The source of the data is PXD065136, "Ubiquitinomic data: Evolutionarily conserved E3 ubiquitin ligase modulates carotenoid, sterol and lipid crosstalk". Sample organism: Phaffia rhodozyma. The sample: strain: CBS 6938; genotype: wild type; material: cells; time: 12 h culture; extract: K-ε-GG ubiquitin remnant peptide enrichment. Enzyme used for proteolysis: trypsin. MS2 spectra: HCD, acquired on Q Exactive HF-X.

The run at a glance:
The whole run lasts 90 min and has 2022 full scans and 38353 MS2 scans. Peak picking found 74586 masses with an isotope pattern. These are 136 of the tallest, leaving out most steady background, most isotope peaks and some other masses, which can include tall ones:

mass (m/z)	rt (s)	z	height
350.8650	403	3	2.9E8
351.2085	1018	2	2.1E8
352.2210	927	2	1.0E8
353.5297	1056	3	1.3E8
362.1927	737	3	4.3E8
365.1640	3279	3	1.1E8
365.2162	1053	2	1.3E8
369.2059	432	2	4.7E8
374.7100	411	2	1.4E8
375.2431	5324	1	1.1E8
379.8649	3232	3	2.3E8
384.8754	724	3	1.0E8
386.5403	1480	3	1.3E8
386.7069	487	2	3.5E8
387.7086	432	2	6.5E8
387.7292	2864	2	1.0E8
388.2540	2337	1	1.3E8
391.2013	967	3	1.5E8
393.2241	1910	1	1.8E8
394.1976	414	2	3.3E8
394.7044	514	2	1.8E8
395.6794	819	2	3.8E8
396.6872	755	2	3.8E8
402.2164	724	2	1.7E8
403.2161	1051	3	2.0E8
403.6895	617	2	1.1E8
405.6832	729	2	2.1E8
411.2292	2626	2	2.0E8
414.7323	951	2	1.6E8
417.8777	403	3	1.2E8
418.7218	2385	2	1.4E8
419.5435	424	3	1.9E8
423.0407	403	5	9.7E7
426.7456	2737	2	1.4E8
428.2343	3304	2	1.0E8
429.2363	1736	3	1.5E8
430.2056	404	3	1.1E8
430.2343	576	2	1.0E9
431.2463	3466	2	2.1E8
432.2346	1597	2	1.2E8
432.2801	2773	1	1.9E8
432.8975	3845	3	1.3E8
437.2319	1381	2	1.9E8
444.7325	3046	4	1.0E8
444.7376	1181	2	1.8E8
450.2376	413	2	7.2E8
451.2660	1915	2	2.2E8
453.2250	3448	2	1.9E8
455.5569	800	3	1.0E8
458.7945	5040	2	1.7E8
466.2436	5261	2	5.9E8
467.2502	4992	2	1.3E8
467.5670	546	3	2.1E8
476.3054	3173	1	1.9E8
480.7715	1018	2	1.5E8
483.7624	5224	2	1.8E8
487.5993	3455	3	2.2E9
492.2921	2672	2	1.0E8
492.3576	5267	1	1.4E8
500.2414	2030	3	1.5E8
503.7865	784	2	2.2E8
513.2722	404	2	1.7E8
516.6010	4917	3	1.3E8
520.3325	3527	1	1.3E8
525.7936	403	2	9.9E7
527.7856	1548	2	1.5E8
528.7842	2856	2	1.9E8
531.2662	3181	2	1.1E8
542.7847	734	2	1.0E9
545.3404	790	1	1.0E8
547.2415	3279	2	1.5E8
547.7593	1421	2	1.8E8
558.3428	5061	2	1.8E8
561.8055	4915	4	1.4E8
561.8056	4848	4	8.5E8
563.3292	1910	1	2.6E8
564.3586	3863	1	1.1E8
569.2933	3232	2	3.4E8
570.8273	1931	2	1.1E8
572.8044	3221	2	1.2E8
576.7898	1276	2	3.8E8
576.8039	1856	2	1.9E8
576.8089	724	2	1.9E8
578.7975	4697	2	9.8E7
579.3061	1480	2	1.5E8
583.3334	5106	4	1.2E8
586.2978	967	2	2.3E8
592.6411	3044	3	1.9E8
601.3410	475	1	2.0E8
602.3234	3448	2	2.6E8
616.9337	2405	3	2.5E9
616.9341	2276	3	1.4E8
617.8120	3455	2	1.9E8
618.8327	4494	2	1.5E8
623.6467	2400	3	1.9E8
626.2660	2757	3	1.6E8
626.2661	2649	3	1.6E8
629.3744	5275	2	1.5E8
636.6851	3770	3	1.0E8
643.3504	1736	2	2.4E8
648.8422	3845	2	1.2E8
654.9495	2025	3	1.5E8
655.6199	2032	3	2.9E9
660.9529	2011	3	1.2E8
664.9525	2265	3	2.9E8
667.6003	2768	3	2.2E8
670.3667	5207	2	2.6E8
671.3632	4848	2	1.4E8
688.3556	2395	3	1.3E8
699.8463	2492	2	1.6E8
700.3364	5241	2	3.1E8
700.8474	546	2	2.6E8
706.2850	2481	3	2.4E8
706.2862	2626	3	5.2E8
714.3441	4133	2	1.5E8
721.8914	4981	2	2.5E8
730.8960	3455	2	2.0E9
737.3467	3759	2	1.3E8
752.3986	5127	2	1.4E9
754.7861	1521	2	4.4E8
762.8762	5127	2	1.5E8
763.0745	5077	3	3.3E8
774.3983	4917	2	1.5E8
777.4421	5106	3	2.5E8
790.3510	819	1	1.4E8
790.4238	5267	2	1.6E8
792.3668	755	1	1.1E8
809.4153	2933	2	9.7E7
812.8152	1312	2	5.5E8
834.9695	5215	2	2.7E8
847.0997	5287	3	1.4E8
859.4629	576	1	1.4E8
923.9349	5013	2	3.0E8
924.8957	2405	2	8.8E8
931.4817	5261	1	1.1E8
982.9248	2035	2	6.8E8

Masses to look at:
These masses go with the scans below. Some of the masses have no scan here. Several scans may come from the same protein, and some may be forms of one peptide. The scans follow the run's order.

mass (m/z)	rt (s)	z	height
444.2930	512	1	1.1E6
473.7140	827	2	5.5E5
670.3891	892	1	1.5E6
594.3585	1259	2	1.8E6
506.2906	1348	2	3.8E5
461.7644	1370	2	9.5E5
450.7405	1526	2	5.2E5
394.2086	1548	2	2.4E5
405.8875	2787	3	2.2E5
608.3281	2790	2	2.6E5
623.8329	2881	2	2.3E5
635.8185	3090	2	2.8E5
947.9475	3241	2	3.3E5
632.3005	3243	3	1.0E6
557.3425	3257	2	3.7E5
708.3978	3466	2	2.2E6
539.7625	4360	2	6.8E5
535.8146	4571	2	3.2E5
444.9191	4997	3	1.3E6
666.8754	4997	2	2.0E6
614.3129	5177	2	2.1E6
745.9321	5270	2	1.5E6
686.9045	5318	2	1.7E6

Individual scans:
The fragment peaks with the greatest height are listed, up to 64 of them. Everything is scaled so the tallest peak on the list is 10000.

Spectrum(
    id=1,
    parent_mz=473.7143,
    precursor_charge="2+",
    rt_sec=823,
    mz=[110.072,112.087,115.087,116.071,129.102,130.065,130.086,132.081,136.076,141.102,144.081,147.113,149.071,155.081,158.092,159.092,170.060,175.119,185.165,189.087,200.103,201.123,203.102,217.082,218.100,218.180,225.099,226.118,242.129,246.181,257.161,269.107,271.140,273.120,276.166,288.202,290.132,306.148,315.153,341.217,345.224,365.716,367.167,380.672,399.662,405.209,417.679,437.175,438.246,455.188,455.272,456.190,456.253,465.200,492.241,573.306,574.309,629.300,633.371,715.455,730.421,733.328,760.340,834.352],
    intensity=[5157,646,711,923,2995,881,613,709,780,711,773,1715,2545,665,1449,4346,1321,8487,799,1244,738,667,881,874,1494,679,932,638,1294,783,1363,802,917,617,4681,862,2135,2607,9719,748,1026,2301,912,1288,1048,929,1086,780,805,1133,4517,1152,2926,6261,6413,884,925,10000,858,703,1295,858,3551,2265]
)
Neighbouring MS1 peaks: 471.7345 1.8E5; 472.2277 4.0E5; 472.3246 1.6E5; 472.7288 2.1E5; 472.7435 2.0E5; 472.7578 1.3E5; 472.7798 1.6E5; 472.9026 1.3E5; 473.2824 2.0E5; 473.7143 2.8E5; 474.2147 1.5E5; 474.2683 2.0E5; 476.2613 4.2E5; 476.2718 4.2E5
Suggested sequence: WMHSETR - 0.95
Source protein: RNA helicase (A0A0F7SVN7, Phaffia rhodozyma)
Ions assigned: {"y5": 629.30, "y5²⁺": 315.15, "y1": 175.12, "y4": 492.24, "precursor-NH3²⁺": 465.20, "imm. H": 110.07, "y2": 276.17, "imm. W": 159.09, "y6": 760.34, "y5-H2O²⁺": 306.15, "a2": 290.13, "y1-NH3": 158.09, "y6²⁺": 380.67, "internal SE-CO": 189.09, "b3": 455.19, "internal HS": 225.10, "y3": 405.21, "internal SE": 217.08, "internal MH": 269.11, "b3-H2O": 437.18, "imm. R-NH3": 112.09}

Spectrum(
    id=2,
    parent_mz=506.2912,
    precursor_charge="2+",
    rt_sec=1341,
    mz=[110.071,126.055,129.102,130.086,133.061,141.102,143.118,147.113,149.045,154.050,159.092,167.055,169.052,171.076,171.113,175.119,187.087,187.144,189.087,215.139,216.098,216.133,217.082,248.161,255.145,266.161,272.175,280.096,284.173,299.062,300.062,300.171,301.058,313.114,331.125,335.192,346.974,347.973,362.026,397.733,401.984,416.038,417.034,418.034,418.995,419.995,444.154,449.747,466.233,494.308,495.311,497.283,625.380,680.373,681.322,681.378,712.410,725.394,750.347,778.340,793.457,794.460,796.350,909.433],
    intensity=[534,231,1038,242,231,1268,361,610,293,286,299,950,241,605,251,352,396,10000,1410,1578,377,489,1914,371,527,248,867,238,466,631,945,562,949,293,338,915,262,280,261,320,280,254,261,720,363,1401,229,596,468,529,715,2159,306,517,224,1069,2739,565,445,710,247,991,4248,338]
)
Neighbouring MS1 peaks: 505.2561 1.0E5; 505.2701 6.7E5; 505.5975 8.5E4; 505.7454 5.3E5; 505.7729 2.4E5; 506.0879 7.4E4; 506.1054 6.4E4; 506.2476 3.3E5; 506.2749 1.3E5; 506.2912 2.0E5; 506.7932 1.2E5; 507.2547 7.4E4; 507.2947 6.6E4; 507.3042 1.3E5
Suggested sequence: LWSKPQPR - 0.99
Source protein: RNA helicase (A0A0F7SVN7, Phaffia rhodozyma)
Ions assigned: {"y6": 712.41, "y4": 497.28, "y2": 272.18, "y7²⁺": 449.75, "b2": 300.17, "y2-NH3": 255.15, "y1": 175.12, "y5": 625.38, "imm. W": 159.09}

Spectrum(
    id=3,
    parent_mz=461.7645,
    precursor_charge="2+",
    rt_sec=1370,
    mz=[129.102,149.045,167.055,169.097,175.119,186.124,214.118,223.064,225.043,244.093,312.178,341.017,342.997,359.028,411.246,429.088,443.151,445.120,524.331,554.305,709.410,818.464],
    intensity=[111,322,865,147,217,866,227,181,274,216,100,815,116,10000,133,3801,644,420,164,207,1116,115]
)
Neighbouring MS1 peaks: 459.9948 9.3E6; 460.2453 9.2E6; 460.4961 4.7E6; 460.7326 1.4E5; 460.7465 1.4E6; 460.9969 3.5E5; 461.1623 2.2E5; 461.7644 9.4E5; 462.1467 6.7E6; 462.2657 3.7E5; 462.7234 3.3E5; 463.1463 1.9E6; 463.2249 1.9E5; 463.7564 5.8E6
Suggested sequence: NVGQLVHR - 0.90
Source protein: RNA helicase (A0A0F7SVN7, Phaffia rhodozyma)
Ions assigned: {"y6": 709.41, "a2": 186.12, "b2": 214.12, "y1": 175.12, "y4": 524.33, "y3": 411.25, "y2": 312.18}

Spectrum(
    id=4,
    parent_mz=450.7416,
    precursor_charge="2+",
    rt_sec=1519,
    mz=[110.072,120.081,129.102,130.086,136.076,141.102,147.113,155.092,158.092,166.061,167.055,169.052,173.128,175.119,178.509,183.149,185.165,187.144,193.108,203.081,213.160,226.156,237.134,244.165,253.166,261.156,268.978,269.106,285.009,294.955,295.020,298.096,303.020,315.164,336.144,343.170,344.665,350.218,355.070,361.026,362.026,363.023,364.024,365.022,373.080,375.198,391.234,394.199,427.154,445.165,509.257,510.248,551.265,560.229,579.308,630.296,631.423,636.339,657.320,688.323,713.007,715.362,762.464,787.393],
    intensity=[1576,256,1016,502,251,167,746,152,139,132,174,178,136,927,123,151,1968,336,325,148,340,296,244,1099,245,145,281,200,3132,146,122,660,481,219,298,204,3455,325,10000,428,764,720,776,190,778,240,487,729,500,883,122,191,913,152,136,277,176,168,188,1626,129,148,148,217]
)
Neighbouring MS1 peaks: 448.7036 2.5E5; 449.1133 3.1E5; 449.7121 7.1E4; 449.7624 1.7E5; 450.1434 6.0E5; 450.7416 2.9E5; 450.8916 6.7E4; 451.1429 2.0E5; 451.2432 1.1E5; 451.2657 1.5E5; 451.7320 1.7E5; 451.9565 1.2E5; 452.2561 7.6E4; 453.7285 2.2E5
Suggested sequence: LVHC(cam)FPK - 0.99
Source protein: RNA helicase (A0A0F7SVN7, Phaffia rhodozyma)
Ions assigned: {"y5²⁺": 344.67, "a2": 185.17, "y5": 688.32, "imm. H": 110.07, "y2": 244.17, "y1-H2O": 129.10, "y4": 551.27, "internal HC(cam)F": 445.17, "y1": 147.11, "y6²⁺": 394.20, "y1-NH3": 130.09, "y3": 391.23, "b2": 213.16, "b3": 350.22, "y2-H2O": 226.16, "imm. F": 120.08, "y6": 787.39, "b4": 510.25, "b5": 657.32}

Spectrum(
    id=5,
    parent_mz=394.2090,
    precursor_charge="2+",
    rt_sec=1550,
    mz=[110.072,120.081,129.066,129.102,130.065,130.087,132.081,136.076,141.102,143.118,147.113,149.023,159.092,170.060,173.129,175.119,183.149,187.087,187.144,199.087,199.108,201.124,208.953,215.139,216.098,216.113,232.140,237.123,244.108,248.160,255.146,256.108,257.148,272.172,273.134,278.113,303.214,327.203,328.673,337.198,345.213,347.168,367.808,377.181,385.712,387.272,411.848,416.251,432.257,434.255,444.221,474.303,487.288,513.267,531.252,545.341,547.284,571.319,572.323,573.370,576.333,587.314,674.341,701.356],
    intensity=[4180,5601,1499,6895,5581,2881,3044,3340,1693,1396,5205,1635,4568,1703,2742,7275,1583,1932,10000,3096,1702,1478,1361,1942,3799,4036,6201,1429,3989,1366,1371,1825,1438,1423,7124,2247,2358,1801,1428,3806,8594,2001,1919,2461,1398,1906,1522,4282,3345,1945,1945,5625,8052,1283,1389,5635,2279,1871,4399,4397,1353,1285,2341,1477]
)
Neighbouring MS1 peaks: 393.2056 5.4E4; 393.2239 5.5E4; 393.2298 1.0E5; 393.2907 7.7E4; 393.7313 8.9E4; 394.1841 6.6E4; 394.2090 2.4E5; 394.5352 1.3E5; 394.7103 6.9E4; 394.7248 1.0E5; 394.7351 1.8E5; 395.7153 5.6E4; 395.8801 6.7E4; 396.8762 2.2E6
Suggested sequence: NWAAPTK - 0.98
Source protein: RNA helicase (A0A0F7SVN7, Phaffia rhodozyma)
Ions assigned: {"y3": 345.21, "y5": 487.29, "a2": 273.13, "y1-H2O": 129.10, "y1": 147.11, "imm. W": 159.09, "y4": 416.25, "y1-NH3": 130.09, "y3-H2O": 327.20, "y6-NH3²⁺": 328.67, "y2": 248.16}

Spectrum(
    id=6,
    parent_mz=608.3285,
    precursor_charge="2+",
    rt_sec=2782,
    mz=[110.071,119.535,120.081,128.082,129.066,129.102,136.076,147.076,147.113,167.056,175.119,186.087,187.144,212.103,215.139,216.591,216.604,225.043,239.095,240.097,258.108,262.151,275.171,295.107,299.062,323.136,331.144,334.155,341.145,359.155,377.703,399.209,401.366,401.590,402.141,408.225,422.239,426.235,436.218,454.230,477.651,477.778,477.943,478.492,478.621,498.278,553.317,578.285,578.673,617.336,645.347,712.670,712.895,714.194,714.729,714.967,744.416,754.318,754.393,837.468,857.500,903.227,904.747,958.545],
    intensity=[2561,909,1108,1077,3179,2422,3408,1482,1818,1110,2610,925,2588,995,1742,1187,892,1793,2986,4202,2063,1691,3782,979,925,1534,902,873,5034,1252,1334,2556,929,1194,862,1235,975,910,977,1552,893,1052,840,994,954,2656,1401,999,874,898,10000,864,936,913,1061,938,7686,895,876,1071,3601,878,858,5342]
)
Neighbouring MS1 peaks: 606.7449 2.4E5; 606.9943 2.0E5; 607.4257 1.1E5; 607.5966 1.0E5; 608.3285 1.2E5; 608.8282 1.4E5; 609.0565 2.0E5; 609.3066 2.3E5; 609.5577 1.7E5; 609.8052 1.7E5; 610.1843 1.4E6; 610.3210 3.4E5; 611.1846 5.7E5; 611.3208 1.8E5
Suggested sequence: EQTLVFVHSR - 0.99
Source protein: RNA helicase (A0A0F7SVN7, Phaffia rhodozyma)
Ions assigned: {"y5": 645.35, "y6": 744.42, "y8": 958.55, "b3-H2O": 341.15, "b2-H2O": 240.10, "y7": 857.50, "y4": 498.28, "y1": 175.12, "internal TL-CO": 187.14, "imm. H": 110.07, "y3": 399.21, "b2": 258.11, "internal TL": 215.14, "y2": 262.15, "b4-H2O": 454.23, "b3": 359.16, "imm. F": 120.08}

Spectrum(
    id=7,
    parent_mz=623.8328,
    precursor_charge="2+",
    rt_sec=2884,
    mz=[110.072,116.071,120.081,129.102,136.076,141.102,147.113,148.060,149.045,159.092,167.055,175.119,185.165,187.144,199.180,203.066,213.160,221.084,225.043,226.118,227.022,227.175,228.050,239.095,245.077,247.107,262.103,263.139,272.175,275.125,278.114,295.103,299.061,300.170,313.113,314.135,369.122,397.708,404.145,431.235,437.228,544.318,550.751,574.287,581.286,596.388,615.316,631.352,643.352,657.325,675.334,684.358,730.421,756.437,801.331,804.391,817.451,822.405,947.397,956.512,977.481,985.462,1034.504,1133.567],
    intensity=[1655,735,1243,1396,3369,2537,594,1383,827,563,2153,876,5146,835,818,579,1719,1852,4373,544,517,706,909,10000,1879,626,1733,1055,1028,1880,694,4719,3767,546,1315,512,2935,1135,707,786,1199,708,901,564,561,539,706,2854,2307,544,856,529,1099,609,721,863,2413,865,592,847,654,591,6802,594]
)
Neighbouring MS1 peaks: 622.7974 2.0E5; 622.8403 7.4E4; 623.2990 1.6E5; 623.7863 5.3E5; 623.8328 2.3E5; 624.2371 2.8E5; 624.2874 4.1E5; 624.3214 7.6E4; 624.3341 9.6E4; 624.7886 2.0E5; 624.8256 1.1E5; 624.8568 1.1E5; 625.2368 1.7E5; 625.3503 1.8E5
Suggested sequence: IVGC(cam)SVSLANAR - 0.99
Source protein: RNA helicase (A0A0F7SVN7, Phaffia rhodozyma)
Ions assigned: {"y10": 1034.50, "a2": 185.17, "y6": 631.35, "y8": 817.45, "b2": 213.16, "y7": 730.42, "y1": 175.12, "y4": 431.24, "y5": 544.32, "precursor-NH3²⁺": 615.32, "y9": 977.48, "y11": 1133.57}

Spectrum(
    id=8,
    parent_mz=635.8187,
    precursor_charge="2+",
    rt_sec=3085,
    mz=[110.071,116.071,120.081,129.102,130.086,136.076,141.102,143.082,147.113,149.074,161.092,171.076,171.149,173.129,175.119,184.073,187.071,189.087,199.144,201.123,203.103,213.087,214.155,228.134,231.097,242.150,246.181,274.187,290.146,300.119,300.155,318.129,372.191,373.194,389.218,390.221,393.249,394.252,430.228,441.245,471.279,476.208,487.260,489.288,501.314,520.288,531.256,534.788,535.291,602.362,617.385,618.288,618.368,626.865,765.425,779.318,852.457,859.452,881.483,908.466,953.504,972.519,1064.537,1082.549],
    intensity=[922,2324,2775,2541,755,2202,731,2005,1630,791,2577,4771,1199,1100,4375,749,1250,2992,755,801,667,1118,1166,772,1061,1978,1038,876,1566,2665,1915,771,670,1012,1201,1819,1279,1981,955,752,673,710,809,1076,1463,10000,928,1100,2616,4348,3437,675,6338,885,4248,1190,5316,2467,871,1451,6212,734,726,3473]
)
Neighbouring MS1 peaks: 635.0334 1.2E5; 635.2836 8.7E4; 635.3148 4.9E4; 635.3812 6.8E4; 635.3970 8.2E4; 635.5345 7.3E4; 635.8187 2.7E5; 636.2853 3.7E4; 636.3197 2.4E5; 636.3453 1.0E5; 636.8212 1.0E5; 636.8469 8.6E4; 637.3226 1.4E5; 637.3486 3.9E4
Suggested sequence: STETSYTNLVR - 0.99
Source protein: RNA helicase (A0A0F7SVN7, Phaffia rhodozyma)
Ions assigned: {"y8": 953.50, "y7": 852.46, "b2-H2O": 171.08, "y1": 175.12, "y5": 602.36, "y6": 765.43, "y9": 1082.55, "b2": 189.09, "b3-H2O": 300.12, "a2": 161.09, "imm. Y": 136.08, "y4": 501.31, "y2": 274.19, "b3": 318.13, "y9-H2O": 1064.54}

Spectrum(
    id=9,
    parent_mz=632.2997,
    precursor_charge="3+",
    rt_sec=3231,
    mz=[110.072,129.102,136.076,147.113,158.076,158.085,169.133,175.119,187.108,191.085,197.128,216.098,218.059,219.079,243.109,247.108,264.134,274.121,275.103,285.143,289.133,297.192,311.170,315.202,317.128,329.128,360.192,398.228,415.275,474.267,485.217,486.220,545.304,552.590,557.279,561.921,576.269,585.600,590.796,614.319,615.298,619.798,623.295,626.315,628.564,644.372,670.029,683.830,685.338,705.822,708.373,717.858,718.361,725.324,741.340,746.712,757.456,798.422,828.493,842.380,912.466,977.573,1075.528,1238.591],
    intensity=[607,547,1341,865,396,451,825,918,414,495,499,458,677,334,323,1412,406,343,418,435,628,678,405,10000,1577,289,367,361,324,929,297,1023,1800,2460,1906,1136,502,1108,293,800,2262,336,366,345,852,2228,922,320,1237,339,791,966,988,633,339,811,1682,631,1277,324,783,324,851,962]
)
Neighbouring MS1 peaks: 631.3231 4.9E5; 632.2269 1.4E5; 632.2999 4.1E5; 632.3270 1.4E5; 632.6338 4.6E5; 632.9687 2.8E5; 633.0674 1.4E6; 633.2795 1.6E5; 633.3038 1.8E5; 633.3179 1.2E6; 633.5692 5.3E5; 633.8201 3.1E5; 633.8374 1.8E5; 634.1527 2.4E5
Suggested sequence: MSQNPVYYNLQGTSHR - 0.99
Source protein: RNA helicase (A0A0F7SVN7, Phaffia rhodozyma)
Ions assigned: {"y5": 557.28, "imm. Y": 136.08, "y6": 685.34, "y12²⁺ 13C": 718.36, "y12²⁺": 717.86, "y10": 1238.59, "y1": 175.12, "y9": 1075.53, "y8": 912.47, "y7": 798.42, "imm. H": 110.07, "a2": 191.09, "y10²⁺": 619.80, "b2": 219.08, "b3-H2O": 329.13}

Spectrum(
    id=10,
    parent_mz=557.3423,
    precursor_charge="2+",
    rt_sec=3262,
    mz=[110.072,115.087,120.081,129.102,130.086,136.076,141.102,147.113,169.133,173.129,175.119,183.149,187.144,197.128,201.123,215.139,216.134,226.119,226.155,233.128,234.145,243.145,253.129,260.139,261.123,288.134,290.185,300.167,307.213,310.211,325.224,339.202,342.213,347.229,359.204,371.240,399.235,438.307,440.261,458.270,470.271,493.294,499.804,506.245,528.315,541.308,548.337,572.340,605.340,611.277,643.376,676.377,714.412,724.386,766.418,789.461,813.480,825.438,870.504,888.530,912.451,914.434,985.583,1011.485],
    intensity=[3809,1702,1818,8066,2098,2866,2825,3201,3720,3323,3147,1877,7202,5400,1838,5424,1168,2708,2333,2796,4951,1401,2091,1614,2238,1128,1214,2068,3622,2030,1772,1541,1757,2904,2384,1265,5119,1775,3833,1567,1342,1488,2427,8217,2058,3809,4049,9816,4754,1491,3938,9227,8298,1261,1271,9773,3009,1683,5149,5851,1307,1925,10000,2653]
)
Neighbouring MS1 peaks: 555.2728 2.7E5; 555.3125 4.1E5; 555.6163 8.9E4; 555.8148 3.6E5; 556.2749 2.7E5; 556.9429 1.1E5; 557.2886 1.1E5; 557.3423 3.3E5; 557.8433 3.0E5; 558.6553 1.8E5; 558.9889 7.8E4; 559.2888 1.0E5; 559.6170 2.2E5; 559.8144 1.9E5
Suggested sequence: KPVIAFVPSR - 0.99
Source protein: RNA helicase (A0A0F7SVN7, Phaffia rhodozyma)
Ions assigned: {"y9": 985.58, "y7": 789.46, "y6": 676.38, "y8": 888.53, "y5": 605.34, "precursor-H2O²⁺": 548.34, "y4-H2O": 440.26, "b3-H2O": 307.21, "y1": 175.12, "y3": 359.20, "b2": 226.16, "internal PVIAF": 528.32, "internal PVI": 310.21, "imm. F": 120.08, "b4": 438.31, "b3": 325.22, "y4": 458.27, "y9²⁺": 493.29}

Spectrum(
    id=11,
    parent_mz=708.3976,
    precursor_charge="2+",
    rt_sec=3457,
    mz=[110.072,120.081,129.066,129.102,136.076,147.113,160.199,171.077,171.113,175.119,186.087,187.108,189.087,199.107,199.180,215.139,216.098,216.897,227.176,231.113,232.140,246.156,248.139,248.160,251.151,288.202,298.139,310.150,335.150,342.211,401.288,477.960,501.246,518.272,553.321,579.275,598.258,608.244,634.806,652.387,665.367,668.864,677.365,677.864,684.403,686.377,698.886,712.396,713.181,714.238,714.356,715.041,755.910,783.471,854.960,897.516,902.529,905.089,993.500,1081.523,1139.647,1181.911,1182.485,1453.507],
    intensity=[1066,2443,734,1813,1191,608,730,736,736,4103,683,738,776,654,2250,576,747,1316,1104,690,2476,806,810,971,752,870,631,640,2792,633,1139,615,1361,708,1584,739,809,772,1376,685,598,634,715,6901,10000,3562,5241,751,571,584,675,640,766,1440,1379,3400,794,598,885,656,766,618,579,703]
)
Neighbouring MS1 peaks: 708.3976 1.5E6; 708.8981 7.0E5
Suggested sequence: QFK(gg)NVPADIIR picked at isotope +1 - 0.99
Source protein: RNA helicase (A0A0F7SVN7, Phaffia rhodozyma)
Ions assigned: {"y6": 684.40, "precursor-H2O²⁺": 698.89, "y1": 175.12, "y8": 897.52, "imm. F": 120.08, "y7": 783.47, "b3-NH3": 501.25, "y3": 401.29, "y2": 288.20, "a2": 248.14, "y9": 1139.65, "b3": 518.27, "b5-NH3": 714.36}

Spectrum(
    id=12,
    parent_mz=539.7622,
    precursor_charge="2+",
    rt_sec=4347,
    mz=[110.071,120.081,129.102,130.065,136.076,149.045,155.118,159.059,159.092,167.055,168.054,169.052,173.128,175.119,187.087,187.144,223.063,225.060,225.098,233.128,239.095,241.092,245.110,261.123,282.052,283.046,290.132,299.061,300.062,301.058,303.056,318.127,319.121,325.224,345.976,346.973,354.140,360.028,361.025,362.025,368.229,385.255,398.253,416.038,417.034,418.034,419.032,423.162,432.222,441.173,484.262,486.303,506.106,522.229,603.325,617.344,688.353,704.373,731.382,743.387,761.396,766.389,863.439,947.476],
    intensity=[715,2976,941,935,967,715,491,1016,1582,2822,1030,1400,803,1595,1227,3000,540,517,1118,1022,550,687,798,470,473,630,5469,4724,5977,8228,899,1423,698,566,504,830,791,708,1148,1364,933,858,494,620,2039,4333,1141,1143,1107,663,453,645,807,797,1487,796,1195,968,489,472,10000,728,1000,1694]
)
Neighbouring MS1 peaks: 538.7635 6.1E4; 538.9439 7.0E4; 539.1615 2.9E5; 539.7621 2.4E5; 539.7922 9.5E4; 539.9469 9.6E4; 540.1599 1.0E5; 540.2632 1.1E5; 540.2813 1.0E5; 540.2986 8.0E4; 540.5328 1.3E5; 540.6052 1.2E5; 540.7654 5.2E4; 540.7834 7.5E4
Suggested sequence: MWGSMTPLR - 0.99
Source protein: RNA helicase (A0A0F7SVN7, Phaffia rhodozyma)
Ions assigned: {"y7": 761.40, "a2": 290.13, "y8": 947.48, "y1": 175.12, "imm. W": 159.09, "b2": 318.13, "y6": 704.37, "y3-NH3": 368.23, "y3": 385.26, "y5": 617.34, "y4": 486.30, "y7-H2O": 743.39}

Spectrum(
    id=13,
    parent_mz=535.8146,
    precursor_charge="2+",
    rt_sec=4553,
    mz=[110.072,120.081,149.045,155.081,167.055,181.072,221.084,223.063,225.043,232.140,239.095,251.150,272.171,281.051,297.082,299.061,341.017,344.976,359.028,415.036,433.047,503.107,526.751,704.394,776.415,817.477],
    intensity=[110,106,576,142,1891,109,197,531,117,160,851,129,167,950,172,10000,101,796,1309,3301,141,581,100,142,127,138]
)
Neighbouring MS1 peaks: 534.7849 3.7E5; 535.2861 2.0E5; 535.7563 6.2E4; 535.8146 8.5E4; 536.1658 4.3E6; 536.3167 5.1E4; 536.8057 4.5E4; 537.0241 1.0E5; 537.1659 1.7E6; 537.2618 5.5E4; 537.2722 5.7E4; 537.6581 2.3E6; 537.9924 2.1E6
Suggested sequence: GPVLESIISR - 0.90
Source protein: RNA helicase (A0A0F7SVN7, Phaffia rhodozyma)
Ions assigned: {"y6": 704.39, "b2": 155.08, "y7": 817.48}

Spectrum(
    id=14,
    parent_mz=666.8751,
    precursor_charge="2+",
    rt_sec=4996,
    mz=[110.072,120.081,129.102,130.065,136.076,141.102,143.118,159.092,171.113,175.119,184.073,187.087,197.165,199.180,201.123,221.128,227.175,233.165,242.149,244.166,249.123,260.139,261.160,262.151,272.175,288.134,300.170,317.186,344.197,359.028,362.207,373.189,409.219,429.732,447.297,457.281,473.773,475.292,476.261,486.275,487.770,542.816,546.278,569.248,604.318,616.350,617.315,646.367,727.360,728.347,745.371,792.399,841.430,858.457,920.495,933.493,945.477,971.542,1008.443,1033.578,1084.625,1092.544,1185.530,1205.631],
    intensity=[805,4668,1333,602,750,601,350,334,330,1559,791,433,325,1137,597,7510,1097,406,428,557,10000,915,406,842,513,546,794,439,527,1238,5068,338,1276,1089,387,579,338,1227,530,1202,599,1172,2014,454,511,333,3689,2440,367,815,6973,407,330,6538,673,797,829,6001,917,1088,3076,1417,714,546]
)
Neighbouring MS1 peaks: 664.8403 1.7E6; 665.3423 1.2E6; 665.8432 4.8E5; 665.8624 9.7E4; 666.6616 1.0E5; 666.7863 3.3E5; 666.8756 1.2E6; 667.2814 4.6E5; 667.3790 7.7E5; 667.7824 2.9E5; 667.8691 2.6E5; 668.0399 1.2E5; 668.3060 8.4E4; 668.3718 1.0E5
Suggested sequence: TFILLQAHFSR - 0.99
Source protein: RNA helicase (A0A0F7SVN7, Phaffia rhodozyma)
Ions assigned: {"b2": 249.12, "a2": 221.13, "y6": 745.37, "y7": 858.46, "y8": 971.54, "b3": 362.21, "imm. F": 120.08, "y5": 617.32, "y9": 1084.63, "y4": 546.28, "y1": 175.12, "y3": 409.22, "b4": 475.29, "y8²⁺": 486.28, "y9²⁺": 542.82, "internal IL-CO": 199.18, "internal IL": 227.18, "y7²⁺": 429.73, "y2": 262.15, "y6-NH3": 728.35, "imm. H": 110.07, "b4-H2O": 457.28, "b3-H2O": 344.20, "internal LQ": 242.15, "internal FI-CO": 233.17, "internal FI": 261.16, "a4": 447.30, "y6-H2O": 727.36, "y6²⁺": 373.19, "y10²⁺": 616.35, "y7-NH3": 841.43}

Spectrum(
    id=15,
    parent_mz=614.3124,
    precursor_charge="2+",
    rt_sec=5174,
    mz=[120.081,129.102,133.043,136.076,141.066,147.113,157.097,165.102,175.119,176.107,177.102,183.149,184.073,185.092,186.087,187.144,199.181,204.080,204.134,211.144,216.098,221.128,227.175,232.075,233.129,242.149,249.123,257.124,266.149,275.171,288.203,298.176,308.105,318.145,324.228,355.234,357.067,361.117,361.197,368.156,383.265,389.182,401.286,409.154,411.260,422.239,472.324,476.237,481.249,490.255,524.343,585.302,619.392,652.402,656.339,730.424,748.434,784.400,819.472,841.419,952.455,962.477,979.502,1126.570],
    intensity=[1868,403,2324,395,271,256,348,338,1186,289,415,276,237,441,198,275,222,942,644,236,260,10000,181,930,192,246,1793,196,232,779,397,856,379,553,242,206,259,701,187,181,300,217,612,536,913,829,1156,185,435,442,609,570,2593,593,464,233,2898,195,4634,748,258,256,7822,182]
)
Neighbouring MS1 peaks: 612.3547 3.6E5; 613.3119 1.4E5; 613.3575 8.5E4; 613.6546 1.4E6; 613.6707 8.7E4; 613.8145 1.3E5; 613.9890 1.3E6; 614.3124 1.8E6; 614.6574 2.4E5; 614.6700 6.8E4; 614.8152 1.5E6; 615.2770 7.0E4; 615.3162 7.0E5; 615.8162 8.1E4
Suggested sequence: TFC(cam)AEFALLR - 0.99
Source protein: RNA helicase (A0A0F7SVN7, Phaffia rhodozyma)
Ions assigned: {"a2": 221.13, "y8": 979.50, "y7": 819.47, "y6": 748.43, "y5": 619.39, "imm. C(cam)": 133.04, "imm. F": 120.08, "b2": 249.12, "y1": 175.12, "y4": 472.32, "internal C(cam)A-CO": 204.08, "internal C(cam)A": 232.08, "internal C(cam)AE": 361.12, "y3": 401.29, "b3": 409.15, "y8²⁺": 490.26, "y8-H2O²⁺": 481.25, "y2": 288.20, "internal FC(cam)": 308.11, "y8-NH3": 962.48, "y6-H2O": 730.42, "internal LL-CO": 199.18, "y9": 1126.57, "internal LL": 227.18}

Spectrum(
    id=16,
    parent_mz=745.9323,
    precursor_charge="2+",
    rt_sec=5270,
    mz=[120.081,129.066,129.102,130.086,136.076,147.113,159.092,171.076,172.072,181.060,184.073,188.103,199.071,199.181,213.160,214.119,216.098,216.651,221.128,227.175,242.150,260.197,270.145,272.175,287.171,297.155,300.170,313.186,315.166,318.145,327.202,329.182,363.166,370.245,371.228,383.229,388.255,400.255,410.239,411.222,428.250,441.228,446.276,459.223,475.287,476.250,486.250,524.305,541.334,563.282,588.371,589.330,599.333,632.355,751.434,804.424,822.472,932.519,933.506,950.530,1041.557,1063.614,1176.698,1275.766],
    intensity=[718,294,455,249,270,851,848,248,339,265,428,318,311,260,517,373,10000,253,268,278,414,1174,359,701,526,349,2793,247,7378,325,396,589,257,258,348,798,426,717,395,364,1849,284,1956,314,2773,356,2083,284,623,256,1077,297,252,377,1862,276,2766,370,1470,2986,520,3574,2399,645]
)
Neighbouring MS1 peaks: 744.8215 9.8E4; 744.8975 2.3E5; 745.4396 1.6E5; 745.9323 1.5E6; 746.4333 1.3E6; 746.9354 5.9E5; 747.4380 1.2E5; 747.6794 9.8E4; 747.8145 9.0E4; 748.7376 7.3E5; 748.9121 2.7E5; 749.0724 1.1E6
Suggested sequence: TNVLLQAYISQLK - 0.99
Source protein: RNA helicase (A0A0F7SVN7, Phaffia rhodozyma)
Ions assigned: {"b2": 216.10, "b3": 315.17, "y9": 1063.61, "y8": 950.53, "y4": 475.29, "y7": 822.47, "y10": 1176.70, "y6": 751.43, "b4": 428.25, "y8-NH3": 933.51, "y2": 260.20, "y5": 588.37, "y1": 147.11, "a4": 400.26, "y11": 1275.77, "b5": 541.33, "internal ISQ": 329.18, "a3": 287.17, "internal VL": 213.16, "y1-H2O": 129.10, "y3": 388.26, "internal LQ": 242.15, "internal NVL": 327.20, "b4-H2O": 410.24, "internal NV": 214.12, "y8-H2O": 932.52, "b4-NH3": 411.22, "internal LQAY": 476.25, "b3-H2O": 297.16, "y3-NH3": 371.23, "a2": 188.10, "b2-NH3": 199.07, "b5-NH3": 524.31, "internal LL": 227.18, "imm. Y": 136.08, "internal LL-CO": 199.18, "y3-H2O": 370.25, "internal QAY": 363.17, "y1-NH3": 130.09, "internal LQA": 313.19}

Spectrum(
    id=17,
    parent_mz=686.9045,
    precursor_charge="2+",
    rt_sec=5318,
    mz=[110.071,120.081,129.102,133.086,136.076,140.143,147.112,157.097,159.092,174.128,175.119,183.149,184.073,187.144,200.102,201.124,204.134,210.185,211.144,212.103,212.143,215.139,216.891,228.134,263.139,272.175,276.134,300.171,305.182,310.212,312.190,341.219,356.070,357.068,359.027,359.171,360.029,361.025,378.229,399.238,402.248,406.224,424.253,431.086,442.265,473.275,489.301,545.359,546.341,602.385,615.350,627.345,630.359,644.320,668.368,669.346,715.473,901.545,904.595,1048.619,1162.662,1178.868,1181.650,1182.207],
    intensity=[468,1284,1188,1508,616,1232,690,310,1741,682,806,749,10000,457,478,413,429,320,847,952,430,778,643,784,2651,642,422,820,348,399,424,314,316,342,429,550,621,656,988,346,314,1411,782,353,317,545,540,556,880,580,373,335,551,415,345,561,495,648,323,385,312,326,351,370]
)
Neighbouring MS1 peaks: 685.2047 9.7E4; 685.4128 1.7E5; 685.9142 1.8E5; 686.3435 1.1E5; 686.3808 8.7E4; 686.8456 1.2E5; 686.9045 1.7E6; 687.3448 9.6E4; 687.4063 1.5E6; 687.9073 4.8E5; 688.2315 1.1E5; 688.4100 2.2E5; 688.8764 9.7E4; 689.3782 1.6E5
Suggested sequence: IPNFWLILATGK - 0.99
Source protein: RNA helicase (A0A0F7SVN7, Phaffia rhodozyma)
Ions assigned: {"imm. W": 159.09, "imm. F": 120.08, "y1-H2O": 129.10, "b2": 211.14, "a2": 183.15, "y1": 147.11, "y8": 901.55, "y6": 602.39, "y11²⁺": 630.36, "y5": 489.30, "y7": 715.47, "y2": 204.13, "y9": 1048.62, "y3": 305.18, "y10": 1162.66}

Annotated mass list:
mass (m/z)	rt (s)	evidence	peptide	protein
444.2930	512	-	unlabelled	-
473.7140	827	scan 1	WMHSETR	RNA helicase (A0A0F7SVN7)
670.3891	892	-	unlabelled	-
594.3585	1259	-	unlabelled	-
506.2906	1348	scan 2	LWSKPQPR	RNA helicase (A0A0F7SVN7)
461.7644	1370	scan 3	NVGQLVHR	RNA helicase (A0A0F7SVN7)
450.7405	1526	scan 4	LVHC(cam)FPK	RNA helicase (A0A0F7SVN7)
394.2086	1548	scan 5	NWAAPTK	RNA helicase (A0A0F7SVN7)
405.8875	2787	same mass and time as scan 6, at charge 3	EQTLVFVHSR	RNA helicase (A0A0F7SVN7)
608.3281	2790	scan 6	EQTLVFVHSR	RNA helicase (A0A0F7SVN7)
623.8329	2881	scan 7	IVGC(cam)SVSLANAR	RNA helicase (A0A0F7SVN7)
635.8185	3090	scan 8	STETSYTNLVR	RNA helicase (A0A0F7SVN7)
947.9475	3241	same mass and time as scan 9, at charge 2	MSQNPVYYNLQGTSHR	RNA helicase (A0A0F7SVN7)
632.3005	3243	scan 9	MSQNPVYYNLQGTSHR	RNA helicase (A0A0F7SVN7)
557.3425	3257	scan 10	KPVIAFVPSR	RNA helicase (A0A0F7SVN7)
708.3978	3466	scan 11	QFK(gg)NVPADIIR picked at isotope +1	RNA helicase (A0A0F7SVN7)
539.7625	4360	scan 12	MWGSMTPLR	RNA helicase (A0A0F7SVN7)
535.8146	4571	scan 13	GPVLESIISR	RNA helicase (A0A0F7SVN7)
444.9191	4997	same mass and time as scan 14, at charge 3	TFILLQAHFSR	RNA helicase (A0A0F7SVN7)
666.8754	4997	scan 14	TFILLQAHFSR	RNA helicase (A0A0F7SVN7)
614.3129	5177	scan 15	TFC(cam)AEFALLR	RNA helicase (A0A0F7SVN7)
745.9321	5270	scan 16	TNVLLQAYISQLK	RNA helicase (A0A0F7SVN7)
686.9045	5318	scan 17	IPNFWLILATGK	RNA helicase (A0A0F7SVN7)

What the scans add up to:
- Scans 1, 2, 3, 4, 5, 6, 7, 8, 9, 10, 11, 12, 13, 14, 15, 16 and 17: 17 peptides of RNA helicase (A0A0F7SVN7, Phaffia rhodozyma). These scans cover residues 632-642, 657-666, 751-760, 1091-1103, 1135-1141, 1154-1173, 1206-1220, 1317-1323, 1398-1415, 1531-1542, 1601-1610, 1808-1823, 1935-1945 and 2110-2121 of its 2191 residues.